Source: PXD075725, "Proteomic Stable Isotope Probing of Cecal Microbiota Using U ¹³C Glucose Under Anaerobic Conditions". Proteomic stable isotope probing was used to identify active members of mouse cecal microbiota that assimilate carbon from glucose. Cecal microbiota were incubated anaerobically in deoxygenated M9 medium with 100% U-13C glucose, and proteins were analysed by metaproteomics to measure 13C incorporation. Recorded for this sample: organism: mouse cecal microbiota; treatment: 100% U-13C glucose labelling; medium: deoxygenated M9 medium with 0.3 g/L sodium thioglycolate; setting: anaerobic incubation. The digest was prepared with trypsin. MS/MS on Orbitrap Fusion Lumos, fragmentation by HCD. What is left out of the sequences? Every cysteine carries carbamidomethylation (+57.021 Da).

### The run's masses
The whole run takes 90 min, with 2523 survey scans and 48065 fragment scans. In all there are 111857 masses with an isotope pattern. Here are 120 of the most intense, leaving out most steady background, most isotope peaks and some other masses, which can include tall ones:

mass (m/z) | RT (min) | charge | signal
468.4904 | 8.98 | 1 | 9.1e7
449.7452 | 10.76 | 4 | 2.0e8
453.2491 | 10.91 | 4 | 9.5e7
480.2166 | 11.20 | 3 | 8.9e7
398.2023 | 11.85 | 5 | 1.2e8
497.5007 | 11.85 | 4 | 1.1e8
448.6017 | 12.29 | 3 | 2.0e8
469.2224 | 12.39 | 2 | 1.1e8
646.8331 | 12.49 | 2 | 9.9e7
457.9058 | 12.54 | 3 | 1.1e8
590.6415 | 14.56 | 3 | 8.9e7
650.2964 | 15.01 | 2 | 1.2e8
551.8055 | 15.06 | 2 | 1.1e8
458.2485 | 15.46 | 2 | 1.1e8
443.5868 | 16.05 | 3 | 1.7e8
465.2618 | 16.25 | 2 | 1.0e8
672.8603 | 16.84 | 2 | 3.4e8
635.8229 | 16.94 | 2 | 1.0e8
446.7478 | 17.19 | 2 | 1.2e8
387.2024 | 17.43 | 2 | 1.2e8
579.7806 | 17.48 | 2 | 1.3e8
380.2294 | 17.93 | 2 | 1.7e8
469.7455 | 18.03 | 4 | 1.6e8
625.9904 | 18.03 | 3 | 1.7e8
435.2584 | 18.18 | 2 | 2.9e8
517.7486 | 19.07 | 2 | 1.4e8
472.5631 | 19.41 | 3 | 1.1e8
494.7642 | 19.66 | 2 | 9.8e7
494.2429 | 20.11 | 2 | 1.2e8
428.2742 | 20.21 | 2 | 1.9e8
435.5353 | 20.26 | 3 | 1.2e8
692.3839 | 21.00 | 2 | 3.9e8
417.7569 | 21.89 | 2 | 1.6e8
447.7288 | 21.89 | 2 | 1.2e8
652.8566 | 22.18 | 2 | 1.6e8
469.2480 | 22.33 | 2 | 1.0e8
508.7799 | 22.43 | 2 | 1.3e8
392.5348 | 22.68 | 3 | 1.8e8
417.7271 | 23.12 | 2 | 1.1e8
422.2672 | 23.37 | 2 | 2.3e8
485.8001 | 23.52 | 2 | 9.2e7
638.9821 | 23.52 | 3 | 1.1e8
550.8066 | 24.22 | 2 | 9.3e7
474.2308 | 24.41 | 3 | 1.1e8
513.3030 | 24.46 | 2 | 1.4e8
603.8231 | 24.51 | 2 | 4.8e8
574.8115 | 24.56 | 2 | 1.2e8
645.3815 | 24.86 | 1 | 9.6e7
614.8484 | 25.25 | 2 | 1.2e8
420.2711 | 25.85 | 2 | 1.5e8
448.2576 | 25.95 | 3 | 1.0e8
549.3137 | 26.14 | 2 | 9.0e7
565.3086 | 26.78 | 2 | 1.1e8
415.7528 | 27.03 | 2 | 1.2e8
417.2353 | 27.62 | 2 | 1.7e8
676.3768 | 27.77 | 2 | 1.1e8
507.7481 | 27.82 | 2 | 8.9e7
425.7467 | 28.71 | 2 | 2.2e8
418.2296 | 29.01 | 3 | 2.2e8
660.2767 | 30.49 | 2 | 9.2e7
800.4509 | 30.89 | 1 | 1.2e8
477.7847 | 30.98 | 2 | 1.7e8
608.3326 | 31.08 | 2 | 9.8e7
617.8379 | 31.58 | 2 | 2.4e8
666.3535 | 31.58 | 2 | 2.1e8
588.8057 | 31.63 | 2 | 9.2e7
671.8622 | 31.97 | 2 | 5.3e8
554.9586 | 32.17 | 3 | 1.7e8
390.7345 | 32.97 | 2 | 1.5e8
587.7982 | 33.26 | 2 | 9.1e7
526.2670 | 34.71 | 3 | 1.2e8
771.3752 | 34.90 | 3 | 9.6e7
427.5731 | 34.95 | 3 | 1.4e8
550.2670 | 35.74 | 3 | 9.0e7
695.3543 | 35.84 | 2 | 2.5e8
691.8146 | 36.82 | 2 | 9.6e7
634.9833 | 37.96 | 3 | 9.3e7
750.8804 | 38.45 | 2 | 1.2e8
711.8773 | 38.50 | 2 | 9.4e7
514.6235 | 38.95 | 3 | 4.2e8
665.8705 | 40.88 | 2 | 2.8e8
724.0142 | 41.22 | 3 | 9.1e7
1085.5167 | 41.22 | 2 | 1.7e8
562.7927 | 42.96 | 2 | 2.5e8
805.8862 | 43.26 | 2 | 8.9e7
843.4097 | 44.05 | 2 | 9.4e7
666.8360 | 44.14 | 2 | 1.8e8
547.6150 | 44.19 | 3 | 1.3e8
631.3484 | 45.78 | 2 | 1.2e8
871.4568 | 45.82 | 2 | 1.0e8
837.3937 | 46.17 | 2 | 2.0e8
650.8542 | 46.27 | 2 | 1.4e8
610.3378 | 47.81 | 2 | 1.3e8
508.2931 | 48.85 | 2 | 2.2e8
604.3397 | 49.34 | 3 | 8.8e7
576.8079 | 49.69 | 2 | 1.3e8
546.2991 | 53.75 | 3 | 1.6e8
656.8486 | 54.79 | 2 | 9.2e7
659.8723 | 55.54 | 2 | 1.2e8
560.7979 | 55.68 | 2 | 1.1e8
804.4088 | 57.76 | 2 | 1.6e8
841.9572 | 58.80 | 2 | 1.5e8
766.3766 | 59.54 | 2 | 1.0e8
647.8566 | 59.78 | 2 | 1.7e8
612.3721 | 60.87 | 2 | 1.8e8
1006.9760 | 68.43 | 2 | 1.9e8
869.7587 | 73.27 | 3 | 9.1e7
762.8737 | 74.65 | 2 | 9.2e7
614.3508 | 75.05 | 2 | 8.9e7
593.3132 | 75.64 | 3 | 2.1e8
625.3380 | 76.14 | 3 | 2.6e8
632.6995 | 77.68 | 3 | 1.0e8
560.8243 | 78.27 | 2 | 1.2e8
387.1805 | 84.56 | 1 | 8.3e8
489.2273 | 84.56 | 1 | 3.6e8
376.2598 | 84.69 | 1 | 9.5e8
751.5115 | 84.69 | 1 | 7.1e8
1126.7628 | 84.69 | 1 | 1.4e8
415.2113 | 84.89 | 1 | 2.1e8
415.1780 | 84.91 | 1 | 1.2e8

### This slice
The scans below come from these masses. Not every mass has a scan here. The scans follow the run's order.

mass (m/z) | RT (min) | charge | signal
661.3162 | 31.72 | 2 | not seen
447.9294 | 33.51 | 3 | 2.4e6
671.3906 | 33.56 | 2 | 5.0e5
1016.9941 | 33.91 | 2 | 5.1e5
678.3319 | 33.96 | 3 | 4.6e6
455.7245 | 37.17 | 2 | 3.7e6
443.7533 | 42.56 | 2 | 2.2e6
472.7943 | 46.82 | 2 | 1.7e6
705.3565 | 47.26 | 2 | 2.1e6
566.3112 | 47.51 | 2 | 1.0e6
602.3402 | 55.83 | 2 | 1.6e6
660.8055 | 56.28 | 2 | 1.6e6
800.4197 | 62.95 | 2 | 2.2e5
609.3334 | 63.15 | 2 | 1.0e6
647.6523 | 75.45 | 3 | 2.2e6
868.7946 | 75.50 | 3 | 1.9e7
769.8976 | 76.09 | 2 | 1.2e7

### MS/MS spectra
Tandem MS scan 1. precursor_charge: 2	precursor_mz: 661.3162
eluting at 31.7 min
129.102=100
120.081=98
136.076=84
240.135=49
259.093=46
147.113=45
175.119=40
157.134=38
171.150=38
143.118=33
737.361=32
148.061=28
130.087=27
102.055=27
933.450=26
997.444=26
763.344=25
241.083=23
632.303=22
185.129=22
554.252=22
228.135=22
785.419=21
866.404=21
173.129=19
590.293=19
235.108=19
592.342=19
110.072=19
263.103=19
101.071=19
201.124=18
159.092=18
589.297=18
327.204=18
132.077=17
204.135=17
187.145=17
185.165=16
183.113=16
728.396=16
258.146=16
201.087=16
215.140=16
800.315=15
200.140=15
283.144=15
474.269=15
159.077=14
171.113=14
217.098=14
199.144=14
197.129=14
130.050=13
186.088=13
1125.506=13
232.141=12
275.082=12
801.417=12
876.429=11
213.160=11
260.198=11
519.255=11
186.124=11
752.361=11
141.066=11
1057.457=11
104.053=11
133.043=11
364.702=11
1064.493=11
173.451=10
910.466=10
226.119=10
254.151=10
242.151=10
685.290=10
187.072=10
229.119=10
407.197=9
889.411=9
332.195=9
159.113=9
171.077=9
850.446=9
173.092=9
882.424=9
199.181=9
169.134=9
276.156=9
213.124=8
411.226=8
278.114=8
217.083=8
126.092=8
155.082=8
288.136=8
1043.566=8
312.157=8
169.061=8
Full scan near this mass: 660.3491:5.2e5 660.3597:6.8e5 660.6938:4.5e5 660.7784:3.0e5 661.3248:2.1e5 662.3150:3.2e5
Call: GTVMGLMGENGAGK 0.99
Annotated peaks: y1 147.11 | y2 204.14 | y4 332.20 | y7 632.30 | y8 763.34 | y9 876.43 | y10 933.45 | y11 1064.49 | b2 159.08 | b3 258.15 | y1-H2O 129.10 | y1-NH3 130.09 | y2-H2O 186.12 | b2-H2O 141.07 | b3-H2O 240.14 | imm E 102.06 | imm M 104.05

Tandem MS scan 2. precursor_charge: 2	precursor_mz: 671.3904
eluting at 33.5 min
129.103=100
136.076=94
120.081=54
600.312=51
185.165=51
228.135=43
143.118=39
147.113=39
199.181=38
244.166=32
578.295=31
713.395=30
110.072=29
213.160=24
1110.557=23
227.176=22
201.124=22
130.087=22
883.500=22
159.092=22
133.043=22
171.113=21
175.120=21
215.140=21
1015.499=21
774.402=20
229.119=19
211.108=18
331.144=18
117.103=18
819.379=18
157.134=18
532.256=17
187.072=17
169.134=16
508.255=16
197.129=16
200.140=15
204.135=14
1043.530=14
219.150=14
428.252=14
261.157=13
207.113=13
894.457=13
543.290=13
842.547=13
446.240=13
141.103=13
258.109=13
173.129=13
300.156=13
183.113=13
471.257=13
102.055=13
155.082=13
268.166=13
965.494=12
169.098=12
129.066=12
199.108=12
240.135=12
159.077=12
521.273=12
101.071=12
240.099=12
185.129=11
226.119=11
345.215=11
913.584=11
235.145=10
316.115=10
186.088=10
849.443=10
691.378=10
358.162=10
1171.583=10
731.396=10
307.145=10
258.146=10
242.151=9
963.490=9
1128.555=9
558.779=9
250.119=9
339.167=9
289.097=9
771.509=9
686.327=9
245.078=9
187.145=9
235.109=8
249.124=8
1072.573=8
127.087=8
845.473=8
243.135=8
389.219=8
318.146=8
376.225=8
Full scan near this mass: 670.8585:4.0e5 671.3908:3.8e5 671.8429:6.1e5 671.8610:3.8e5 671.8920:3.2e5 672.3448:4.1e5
Call: IDEAAAALKQIAK 0.90
Annotated peaks: y1 147.11 | y7 771.51 | y8 842.55 | y9 913.58 | b2 229.12 | b3 358.16 | y1-H2O 129.10 | y1-NH3 130.09 | y2-H2O 200.14 | b2-H2O 211.11 | a2 201.12 | imm Q 101.07 | imm E 102.06
Likely interfering peptide: GEICGLLGPNGAGK, 2+, precursor 671.84. Ions: b2 187.07 | y2 204.14 | b3 300.16 | y5 446.24 | y6 543.29 | y7 600.31 | y8 713.40 | y10 883.50 | y11 1043.53

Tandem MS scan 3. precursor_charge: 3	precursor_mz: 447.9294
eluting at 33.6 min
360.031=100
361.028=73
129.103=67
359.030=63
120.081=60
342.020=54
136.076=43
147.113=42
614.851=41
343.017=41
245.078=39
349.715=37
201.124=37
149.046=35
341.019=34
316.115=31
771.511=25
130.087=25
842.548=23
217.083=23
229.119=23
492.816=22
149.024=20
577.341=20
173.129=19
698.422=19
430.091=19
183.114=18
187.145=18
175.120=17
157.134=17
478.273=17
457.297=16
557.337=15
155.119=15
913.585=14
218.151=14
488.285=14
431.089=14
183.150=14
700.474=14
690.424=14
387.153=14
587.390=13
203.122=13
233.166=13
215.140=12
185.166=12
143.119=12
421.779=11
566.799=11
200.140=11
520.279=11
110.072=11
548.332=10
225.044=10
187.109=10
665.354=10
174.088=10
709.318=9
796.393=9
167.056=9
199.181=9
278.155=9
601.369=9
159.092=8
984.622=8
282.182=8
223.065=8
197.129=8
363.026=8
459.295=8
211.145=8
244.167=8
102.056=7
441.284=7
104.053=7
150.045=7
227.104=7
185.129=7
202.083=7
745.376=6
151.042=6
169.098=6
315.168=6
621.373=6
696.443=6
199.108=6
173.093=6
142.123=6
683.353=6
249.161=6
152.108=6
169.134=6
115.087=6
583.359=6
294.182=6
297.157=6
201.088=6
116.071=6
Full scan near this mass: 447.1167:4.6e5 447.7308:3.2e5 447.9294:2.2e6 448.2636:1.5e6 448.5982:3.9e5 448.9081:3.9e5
Same neutral mass as scan 2, at another charge and at about the same time. Recurring here: scan 2's b2, y1, y7, y8 and y9.
Call: IDEAAAALKQIAK 0.99
Annotated peaks: y1 147.11 | y2 218.15 | y4 459.30 | y5 587.39 | y6 700.47 | y7 771.51 | y8 842.55 | y8²⁺ 421.78 | y9 913.59 | y9²⁺ 457.30 | y10 984.62 | y10²⁺ 492.82 | y11²⁺ 557.34 | y12²⁺ 614.85 | b2 229.12 | y1-H2O 129.10 | y1-NH3 130.09 | y2-H2O 200.14 | y4-H2O 441.28 | y11-H2O²⁺ 548.33 | a2 201.12 | int. DEA 316.12 | int. DEAA 387.15 | imm E 102.06

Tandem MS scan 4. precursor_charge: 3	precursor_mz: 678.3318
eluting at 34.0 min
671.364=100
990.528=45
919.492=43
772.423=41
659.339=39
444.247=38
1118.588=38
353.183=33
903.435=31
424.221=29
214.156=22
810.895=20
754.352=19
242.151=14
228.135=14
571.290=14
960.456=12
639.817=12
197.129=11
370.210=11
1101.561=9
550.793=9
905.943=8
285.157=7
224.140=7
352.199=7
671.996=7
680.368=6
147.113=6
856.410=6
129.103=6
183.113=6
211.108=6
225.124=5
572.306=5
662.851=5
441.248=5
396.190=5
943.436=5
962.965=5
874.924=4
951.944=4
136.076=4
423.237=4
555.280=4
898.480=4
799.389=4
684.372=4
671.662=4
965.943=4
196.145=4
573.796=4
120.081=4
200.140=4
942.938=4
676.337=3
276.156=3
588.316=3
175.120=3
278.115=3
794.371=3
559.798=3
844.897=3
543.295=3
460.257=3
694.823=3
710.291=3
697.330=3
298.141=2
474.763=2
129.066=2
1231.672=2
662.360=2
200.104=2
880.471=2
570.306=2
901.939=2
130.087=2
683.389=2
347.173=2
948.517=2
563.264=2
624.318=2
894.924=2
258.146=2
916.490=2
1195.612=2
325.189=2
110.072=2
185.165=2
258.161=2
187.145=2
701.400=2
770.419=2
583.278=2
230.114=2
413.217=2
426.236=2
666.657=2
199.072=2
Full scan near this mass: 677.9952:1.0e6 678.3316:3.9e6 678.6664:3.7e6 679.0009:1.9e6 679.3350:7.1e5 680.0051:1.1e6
Call: LNGQINDLRGELSNCSSR 0.99
Annotated peaks: y1 175.12 | y6 710.29 | y10²⁺ 583.28 | y11²⁺ 639.82 | y12²⁺ 697.33 | y13²⁺ 754.35 | y14²⁺ 810.90 | y15²⁺ 874.92 | y16²⁺ 903.44 | y17²⁺ 960.46 | b2 228.14 | b3 285.16 | b4 413.22 | b12²⁺ 662.36 | y16-NH3²⁺ 894.92 | y17-NH3²⁺ 951.94 | b2-NH3 211.11 | b4-NH3 396.19 | a2 200.14

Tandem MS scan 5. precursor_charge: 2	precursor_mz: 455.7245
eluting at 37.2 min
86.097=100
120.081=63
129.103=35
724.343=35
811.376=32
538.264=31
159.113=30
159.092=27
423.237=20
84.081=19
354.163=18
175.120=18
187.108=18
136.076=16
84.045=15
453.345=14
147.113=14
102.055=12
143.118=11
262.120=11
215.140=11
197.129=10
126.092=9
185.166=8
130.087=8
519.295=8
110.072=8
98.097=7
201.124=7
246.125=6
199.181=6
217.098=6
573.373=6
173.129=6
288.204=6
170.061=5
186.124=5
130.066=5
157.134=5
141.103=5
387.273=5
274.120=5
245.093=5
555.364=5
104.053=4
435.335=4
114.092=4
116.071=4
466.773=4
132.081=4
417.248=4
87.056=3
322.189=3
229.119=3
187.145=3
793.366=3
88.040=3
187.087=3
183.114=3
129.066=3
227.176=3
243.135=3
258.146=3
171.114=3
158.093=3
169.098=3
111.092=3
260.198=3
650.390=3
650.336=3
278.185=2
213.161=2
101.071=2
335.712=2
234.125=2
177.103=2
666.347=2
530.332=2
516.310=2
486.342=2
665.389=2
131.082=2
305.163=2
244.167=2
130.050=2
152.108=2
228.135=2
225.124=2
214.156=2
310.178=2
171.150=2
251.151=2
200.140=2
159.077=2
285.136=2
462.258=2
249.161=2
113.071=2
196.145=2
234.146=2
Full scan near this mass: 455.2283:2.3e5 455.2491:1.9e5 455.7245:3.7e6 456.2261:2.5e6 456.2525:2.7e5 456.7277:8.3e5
Call: VSWDTFR 0.99
Annotated peaks: y1 175.12 | y2 322.19 | y3 423.24 | y4 538.26 | y5 724.34 | y6 811.38 | b2 187.11 | y1-NH3 158.09 | y2-NH3 305.16 | y5-NH3²⁺ 354.16 | y6-H2O 793.37 | b2-H2O 169.10 | a2 159.11 | imm D 88.04 | imm F 120.08 | imm W 159.09

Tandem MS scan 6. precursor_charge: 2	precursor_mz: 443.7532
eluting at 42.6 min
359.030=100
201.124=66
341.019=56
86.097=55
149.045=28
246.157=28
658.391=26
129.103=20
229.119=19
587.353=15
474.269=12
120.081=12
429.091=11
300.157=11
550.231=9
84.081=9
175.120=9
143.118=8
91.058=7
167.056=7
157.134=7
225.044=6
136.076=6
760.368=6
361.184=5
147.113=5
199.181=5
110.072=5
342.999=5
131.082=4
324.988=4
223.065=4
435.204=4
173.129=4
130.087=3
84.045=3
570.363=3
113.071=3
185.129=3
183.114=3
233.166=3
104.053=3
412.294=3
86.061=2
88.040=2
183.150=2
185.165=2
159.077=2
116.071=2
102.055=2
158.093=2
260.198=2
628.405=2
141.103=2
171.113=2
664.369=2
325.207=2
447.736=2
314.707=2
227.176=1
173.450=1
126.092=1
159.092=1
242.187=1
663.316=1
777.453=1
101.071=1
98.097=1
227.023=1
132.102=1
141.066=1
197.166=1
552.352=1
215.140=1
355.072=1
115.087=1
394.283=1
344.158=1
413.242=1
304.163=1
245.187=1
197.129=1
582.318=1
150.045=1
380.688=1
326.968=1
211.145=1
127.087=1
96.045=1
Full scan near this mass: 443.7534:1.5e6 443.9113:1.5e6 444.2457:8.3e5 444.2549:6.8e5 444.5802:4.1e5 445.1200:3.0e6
Call: DLALLDAR 0.98
Annotated peaks: y1 175.12 | y2 246.16 | y3 361.18 | y4 474.27 | y5 587.35 | y6 658.39 | b2 229.12 | b3 300.16 | b4 413.24 | y1-NH3 158.09 | y3-NH3 344.16 | a1 88.04 | a2 201.12 | imm L/I 86.10

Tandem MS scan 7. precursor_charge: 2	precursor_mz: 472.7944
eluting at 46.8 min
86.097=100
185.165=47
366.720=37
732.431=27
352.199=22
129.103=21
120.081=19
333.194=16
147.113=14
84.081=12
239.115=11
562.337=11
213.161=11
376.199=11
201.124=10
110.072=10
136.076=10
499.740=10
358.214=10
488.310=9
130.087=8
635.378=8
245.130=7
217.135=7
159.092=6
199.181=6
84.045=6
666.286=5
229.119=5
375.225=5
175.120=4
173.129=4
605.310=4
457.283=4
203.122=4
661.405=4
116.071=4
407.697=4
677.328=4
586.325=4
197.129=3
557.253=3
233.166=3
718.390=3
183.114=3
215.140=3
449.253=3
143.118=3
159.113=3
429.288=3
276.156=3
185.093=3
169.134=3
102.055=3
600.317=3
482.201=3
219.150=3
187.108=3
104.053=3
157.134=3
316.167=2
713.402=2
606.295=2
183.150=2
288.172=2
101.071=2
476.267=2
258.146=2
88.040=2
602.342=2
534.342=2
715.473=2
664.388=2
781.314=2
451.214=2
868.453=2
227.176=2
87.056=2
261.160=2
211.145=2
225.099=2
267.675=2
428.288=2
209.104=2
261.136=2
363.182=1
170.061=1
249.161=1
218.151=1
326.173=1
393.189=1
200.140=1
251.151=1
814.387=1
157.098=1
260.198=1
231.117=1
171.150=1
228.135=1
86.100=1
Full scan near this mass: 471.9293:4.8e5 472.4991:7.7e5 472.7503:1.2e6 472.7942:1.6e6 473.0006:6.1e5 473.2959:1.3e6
Call: LVPFLVEK 0.99
Annotated peaks: y1 147.11 | y2 276.16 | y3 375.23 | y4 488.31 | y5 635.38 | y6 732.43 | y6²⁺ 366.72 | b2 213.16 | b4 457.28 | y1-H2O 129.10 | y1-NH3 130.09 | y2-H2O 258.15 | a2 185.17 | a4 429.29 | int. VP-CO 169.13 | int. VP 197.13 | int. VE-CO 201.12 | int. PF-CO 217.14 | int. VE 229.12 | int. FL-CO 233.17 | int. PF 245.13 | int. FL 261.16 | int. PFL 358.21 | int. PFLVE 586.33 | imm E-H2O 84.05 | imm K-NH3 84.08 | imm L/I 86.10 | imm E 102.06 | imm F 120.08

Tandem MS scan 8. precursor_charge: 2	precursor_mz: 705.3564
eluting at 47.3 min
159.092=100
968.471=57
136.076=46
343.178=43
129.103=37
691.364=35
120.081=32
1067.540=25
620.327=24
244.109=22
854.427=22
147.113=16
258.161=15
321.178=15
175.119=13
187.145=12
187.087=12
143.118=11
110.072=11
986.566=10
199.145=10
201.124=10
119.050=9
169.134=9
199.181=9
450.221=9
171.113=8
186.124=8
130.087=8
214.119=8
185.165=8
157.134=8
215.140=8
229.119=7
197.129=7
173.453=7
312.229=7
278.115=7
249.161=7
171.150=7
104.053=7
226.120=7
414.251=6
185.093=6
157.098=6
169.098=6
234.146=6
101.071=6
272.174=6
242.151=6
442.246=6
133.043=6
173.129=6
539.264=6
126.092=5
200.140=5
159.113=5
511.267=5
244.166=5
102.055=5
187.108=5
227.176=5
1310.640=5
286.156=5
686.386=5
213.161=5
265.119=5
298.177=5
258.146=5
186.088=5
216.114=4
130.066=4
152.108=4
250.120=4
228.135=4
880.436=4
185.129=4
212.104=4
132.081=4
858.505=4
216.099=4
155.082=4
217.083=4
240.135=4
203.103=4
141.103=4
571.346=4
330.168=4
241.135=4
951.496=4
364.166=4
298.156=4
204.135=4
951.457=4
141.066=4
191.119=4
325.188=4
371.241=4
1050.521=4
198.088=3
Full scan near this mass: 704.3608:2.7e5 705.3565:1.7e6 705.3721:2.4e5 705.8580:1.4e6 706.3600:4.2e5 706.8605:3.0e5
Call: VGWVNYAGLESSK 0.99
Annotated peaks: y1 147.11 | y2 234.15 | y3 321.18 | y4 450.22 | y6 620.33 | y7 691.36 | y8 854.43 | y9 968.47 | y10 1067.54 | y12 1310.64 | b2 157.10 | b3 343.18 | b4 442.25 | y1-NH3 130.09 | y10-NH3 1050.52 | b5-NH3 539.26 | a2 129.10 | a4 414.25 | int. GL-CO 143.12 | int. GL 171.11 | int. VN-CO 186.12 | int. VN 214.12 | int. GW-CO 216.11 | int. ES 217.08 | int. AGL 242.15 | int. GW 244.11 | int. NY-CO 250.12 | int. WV-CO 258.16 | int. NY 278.12 | int. WV 286.16 | int. LES 330.17 | imm E 102.06 | imm Y 136.08 | imm W 159.09

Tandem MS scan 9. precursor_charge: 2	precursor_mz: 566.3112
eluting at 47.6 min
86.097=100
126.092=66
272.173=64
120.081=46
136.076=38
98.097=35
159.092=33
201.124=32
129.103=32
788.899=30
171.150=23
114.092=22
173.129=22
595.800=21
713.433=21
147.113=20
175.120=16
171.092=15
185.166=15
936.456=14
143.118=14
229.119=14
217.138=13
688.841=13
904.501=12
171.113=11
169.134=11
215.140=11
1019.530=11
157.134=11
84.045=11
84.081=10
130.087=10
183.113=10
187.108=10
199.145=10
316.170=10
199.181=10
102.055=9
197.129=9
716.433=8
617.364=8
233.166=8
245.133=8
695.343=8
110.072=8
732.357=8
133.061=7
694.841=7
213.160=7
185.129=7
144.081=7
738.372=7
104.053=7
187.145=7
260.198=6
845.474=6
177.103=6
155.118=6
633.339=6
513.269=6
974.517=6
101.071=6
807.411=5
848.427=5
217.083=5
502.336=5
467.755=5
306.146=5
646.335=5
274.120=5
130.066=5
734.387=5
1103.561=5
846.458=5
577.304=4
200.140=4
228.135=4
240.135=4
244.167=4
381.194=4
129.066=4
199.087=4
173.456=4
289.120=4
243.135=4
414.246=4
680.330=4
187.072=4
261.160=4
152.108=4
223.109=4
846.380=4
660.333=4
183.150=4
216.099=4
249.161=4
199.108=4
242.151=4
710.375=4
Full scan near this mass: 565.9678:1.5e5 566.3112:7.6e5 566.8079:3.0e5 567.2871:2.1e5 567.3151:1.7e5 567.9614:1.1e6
Call: IGLNTFVDPR 0.99
Annotated peaks: y1 175.12 | y2 272.17 | y5 633.34 | y6 734.39 | y7 848.43 | b2 171.11 | a2 143.12 | imm L/I 86.10 | imm F 120.08

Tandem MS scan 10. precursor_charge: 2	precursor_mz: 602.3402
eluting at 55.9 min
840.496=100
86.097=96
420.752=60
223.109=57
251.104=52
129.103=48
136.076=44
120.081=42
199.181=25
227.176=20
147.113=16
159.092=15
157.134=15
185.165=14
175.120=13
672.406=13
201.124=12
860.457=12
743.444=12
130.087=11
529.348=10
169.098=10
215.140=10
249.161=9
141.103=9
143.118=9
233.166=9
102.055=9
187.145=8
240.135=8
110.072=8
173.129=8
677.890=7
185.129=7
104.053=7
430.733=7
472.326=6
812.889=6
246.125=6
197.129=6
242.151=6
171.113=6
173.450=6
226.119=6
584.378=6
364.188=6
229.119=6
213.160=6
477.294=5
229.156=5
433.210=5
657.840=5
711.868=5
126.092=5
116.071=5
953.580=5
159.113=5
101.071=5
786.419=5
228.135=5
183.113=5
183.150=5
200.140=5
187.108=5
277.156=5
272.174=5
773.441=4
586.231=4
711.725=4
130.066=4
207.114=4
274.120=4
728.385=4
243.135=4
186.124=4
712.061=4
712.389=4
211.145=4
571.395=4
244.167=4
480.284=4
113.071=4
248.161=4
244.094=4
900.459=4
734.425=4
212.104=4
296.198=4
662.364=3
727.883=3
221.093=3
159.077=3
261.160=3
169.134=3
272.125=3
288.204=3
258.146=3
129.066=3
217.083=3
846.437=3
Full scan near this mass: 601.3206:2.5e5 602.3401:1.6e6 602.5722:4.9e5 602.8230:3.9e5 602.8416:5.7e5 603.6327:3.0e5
Call: SYIPAAEALLR 0.99
Annotated peaks: y1 175.12 | y2 288.20 | y4 472.33 | y6 672.41 | y7 743.44 | y8 840.50 | y8²⁺ 420.75 | y9 953.58 | y9²⁺ 477.29 | b2 251.10 | b3 364.19 | a2 223.11 | int. PA-CO 141.10 | int. AL-CO 157.13 | int. PA 169.10 | int. IP-CO 183.15 | int. AL 185.13 | int. LL-CO 199.18 | int. IP 211.15 | int. LL 227.18 | int. PAA 240.14 | int. YI-CO 249.16 | int. AAE 272.13 | int. YI 277.16 | imm L/I 86.10 | imm E 102.06 | imm Y 136.08

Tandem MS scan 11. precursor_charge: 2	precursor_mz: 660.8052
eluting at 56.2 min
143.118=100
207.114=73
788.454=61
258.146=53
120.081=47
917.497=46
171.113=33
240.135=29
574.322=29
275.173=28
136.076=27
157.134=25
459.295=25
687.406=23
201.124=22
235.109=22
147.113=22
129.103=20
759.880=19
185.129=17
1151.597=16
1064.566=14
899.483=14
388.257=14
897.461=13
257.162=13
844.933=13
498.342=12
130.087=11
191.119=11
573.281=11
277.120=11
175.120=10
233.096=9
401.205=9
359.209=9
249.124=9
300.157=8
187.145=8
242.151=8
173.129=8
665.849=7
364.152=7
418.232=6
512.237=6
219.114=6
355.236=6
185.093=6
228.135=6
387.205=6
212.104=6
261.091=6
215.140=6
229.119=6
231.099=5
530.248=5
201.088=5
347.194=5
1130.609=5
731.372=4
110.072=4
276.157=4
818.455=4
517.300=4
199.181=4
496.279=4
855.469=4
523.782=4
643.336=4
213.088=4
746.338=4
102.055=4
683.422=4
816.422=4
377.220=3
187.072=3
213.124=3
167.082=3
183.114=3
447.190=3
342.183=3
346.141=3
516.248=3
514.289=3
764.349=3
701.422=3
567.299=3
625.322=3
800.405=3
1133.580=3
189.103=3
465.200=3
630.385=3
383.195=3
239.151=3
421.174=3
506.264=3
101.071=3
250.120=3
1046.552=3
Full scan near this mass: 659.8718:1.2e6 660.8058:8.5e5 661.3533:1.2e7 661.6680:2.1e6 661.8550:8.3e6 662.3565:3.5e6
Call: EMYPNLPWDR 0.45
Annotated peaks: y1 175.12 | y4 573.28 | y6 800.41 | y7 897.46 | b2 261.09 | a1 102.06 | a2 233.10 | imm Y 136.08

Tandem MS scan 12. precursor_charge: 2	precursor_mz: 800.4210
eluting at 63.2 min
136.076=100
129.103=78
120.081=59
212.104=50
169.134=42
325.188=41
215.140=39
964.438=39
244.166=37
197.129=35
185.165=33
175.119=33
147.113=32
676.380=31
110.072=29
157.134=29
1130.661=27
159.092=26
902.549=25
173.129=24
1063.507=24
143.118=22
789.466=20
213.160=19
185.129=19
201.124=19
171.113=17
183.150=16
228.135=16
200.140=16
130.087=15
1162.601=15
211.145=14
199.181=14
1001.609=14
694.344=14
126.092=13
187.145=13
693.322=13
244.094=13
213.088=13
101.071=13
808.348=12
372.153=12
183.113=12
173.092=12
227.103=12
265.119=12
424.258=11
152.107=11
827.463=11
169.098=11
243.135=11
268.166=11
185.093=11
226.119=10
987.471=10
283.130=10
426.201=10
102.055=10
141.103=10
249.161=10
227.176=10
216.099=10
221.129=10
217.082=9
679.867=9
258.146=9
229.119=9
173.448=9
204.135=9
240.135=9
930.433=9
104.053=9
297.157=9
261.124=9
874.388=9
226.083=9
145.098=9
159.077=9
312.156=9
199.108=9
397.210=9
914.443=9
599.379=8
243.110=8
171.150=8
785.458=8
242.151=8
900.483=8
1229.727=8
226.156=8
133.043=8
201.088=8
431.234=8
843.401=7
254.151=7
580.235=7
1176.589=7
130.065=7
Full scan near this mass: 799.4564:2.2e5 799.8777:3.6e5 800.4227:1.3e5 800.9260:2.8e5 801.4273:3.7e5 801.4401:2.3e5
Call: VIPNIVGVDIGCGMR 0.90
Annotated peaks: y1 175.12 | y5 580.24 | y6 693.32 | y7 808.35 | y9 964.44 | y10 1063.51 | y11 1176.59 | y13²⁺ 694.34 | b2 213.16 | b4 424.26 | a2 185.17 | imm M 104.05 | imm C(cam) 133.04

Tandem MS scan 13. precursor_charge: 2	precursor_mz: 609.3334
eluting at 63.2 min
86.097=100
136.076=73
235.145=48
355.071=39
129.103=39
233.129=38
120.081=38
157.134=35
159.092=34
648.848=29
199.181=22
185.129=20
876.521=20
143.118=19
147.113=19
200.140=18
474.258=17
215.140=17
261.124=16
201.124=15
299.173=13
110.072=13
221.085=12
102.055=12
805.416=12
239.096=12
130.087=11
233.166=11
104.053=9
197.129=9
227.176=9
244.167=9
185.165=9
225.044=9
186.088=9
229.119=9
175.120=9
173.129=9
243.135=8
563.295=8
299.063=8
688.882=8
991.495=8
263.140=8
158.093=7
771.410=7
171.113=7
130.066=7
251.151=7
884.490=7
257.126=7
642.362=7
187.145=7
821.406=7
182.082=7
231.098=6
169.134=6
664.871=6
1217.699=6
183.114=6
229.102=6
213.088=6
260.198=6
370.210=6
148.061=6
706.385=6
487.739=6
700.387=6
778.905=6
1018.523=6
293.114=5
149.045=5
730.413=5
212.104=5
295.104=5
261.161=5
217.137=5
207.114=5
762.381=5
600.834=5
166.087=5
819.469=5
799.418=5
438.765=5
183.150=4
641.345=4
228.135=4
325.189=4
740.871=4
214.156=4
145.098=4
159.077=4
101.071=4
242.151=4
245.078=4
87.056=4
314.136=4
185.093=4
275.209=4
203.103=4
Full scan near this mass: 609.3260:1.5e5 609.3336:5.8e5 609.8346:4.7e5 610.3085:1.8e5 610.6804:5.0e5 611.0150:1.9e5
Call: LLWSMIPETK 0.90
Annotated peaks: y1 147.11 | y4 474.26 | y7 805.42 | y8 991.50 | b2 227.18 | y1-H2O 129.10 | y1-NH3 130.09 | y8-NH3²⁺ 487.74 | a2 199.18 | imm L/I 86.10 | imm E 102.06 | imm M 104.05 | imm W 159.09

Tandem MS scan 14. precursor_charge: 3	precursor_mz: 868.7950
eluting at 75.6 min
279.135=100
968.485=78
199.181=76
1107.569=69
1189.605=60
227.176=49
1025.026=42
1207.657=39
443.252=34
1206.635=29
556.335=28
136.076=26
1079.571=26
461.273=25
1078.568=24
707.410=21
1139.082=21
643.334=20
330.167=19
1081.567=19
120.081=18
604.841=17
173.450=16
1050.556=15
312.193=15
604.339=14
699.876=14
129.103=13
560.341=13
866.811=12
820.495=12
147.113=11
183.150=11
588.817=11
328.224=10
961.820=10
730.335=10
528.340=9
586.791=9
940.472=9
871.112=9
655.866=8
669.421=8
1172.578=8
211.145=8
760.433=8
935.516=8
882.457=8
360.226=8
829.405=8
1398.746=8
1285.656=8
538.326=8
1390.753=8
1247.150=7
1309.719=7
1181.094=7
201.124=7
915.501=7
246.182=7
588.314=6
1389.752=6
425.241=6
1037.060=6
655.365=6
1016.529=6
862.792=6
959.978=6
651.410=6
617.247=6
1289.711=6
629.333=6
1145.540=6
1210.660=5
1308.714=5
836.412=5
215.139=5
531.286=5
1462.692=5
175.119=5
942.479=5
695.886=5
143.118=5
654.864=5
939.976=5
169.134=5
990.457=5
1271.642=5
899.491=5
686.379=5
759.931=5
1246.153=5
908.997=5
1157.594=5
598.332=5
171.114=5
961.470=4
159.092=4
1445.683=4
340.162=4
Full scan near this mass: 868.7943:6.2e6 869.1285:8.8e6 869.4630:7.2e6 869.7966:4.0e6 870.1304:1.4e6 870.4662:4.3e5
Call: LLTDLIGDRCQLVGDDLFVTNVK 0.50 / ILTDLIGDRCQLVGDDLFVTNVK 0.50
These differ only by I and L, which have the same mass.
Annotated peaks under the best match: y1 147.11 | y2 246.18 | y3 360.23 | y4 461.27 | y5 560.34 | y6 707.41 | y7 820.50 | y8 935.52 | y9 1050.56 | y10 1107.57 | y11 1206.64 | y15²⁺ 882.46 | y16²⁺ 939.98 | y17²⁺ 968.49 | y18²⁺ 1025.03 | y19²⁺ 1081.57 | y20²⁺ 1139.08 | y21²⁺ 1189.61 | y22²⁺ 1246.15 | b2 227.18 | b3 328.22 | b4 443.25 | b5 556.34 | b6 669.42 | b10 1157.59 | b11 1285.66 | b11²⁺ 643.33 | b12 1398.75 | b12²⁺ 699.88 | y1-H2O 129.10 | y17-NH3²⁺ 959.98 | y21-NH3²⁺ 1181.09 | b4-H2O 425.24 | b5-H2O 538.33 | b6-H2O 651.41 | a2 199.18 | a5 528.34 | prec-H2O³⁺ 862.79 | int. IG-CO 143.12 | int. IG 171.11 | int. VT 201.12 | int. LT 215.14 | int. LTD 330.17 | imm F 120.08 | y16²⁺ M+1 940.47

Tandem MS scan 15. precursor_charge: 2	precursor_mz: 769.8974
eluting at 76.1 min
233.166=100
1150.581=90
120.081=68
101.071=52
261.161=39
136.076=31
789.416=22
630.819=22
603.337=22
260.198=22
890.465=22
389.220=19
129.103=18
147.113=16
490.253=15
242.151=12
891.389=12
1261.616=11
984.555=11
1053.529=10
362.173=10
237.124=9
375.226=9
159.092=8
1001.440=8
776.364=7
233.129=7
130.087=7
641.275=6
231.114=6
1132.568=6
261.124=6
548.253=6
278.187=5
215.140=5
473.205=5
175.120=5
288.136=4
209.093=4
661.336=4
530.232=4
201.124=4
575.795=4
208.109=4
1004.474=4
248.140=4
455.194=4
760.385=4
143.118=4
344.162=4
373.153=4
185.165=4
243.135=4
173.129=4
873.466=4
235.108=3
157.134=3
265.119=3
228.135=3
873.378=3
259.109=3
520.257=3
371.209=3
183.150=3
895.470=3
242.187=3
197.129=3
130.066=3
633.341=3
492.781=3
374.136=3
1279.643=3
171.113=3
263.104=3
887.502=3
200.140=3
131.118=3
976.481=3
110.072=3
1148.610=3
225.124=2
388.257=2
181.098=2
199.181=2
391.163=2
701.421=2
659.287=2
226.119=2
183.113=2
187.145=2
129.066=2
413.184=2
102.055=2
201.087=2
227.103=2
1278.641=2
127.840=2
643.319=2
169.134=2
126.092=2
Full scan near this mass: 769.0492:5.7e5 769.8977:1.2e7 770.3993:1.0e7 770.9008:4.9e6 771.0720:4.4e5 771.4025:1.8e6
Call: FLQPYTWLDDLK 0.99
Annotated peaks: y1 147.11 | y2 260.20 | y3 375.23 | y4 490.25 | y5 603.34 | y6 789.42 | y7 890.47 | y8 1053.53 | y9 1150.58 | y9²⁺ 575.80 | y10 1278.64 | b2 261.16 | b3 389.22 | y1-H2O 129.10 | y1-NH3 130.09 | y2-H2O 242.19 | y9-H2O 1132.57 | y10-NH3 1261.62 | y10-H2O²⁺ 630.82 | b3-H2O 371.21 | a2 233.17 | int. QP 226.12 | int. PY-CO 233.13 | int. YT-CO 237.12 | int. LQ 242.15 | int. PY 261.12 | int. YT 265.12 | int. TW 288.14 | int. PYT-H2O 344.16 | int. PYT 362.17 | int. PYTW 548.25 | int. PYTWL 661.34 | int. PYTWLD 776.36 | imm Q 101.07 | imm F 120.08 | imm Y 136.08 | imm W 159.09 | y10 M+1 1279.64

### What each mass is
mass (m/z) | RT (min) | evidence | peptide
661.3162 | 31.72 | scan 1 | GTVMGLMGENGAGK
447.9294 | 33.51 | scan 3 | IDEAAAALKQIAK
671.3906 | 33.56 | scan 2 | IDEAAAALKQIAK
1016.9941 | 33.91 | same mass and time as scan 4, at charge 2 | LNGQINDLRGELSNCSSR
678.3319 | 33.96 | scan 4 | LNGQINDLRGELSNCSSR
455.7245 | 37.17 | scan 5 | VSWDTFR
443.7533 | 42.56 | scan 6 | DLALLDAR
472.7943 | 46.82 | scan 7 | LVPFLVEK
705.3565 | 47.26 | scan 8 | VGWVNYAGLESSK
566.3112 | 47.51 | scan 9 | IGLNTFVDPR
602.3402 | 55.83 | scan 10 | SYIPAAEALLR
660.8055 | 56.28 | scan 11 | EMYPNLPWDR (only a guess)
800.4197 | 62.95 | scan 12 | VIPNIVGVDIGCGMR
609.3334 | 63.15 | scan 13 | LLWSMIPETK
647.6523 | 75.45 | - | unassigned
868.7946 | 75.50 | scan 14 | LLTDLIGDRCQLVGDDLFVTNVK (I or L uncertain)
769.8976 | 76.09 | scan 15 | FLQPYTWLDDLK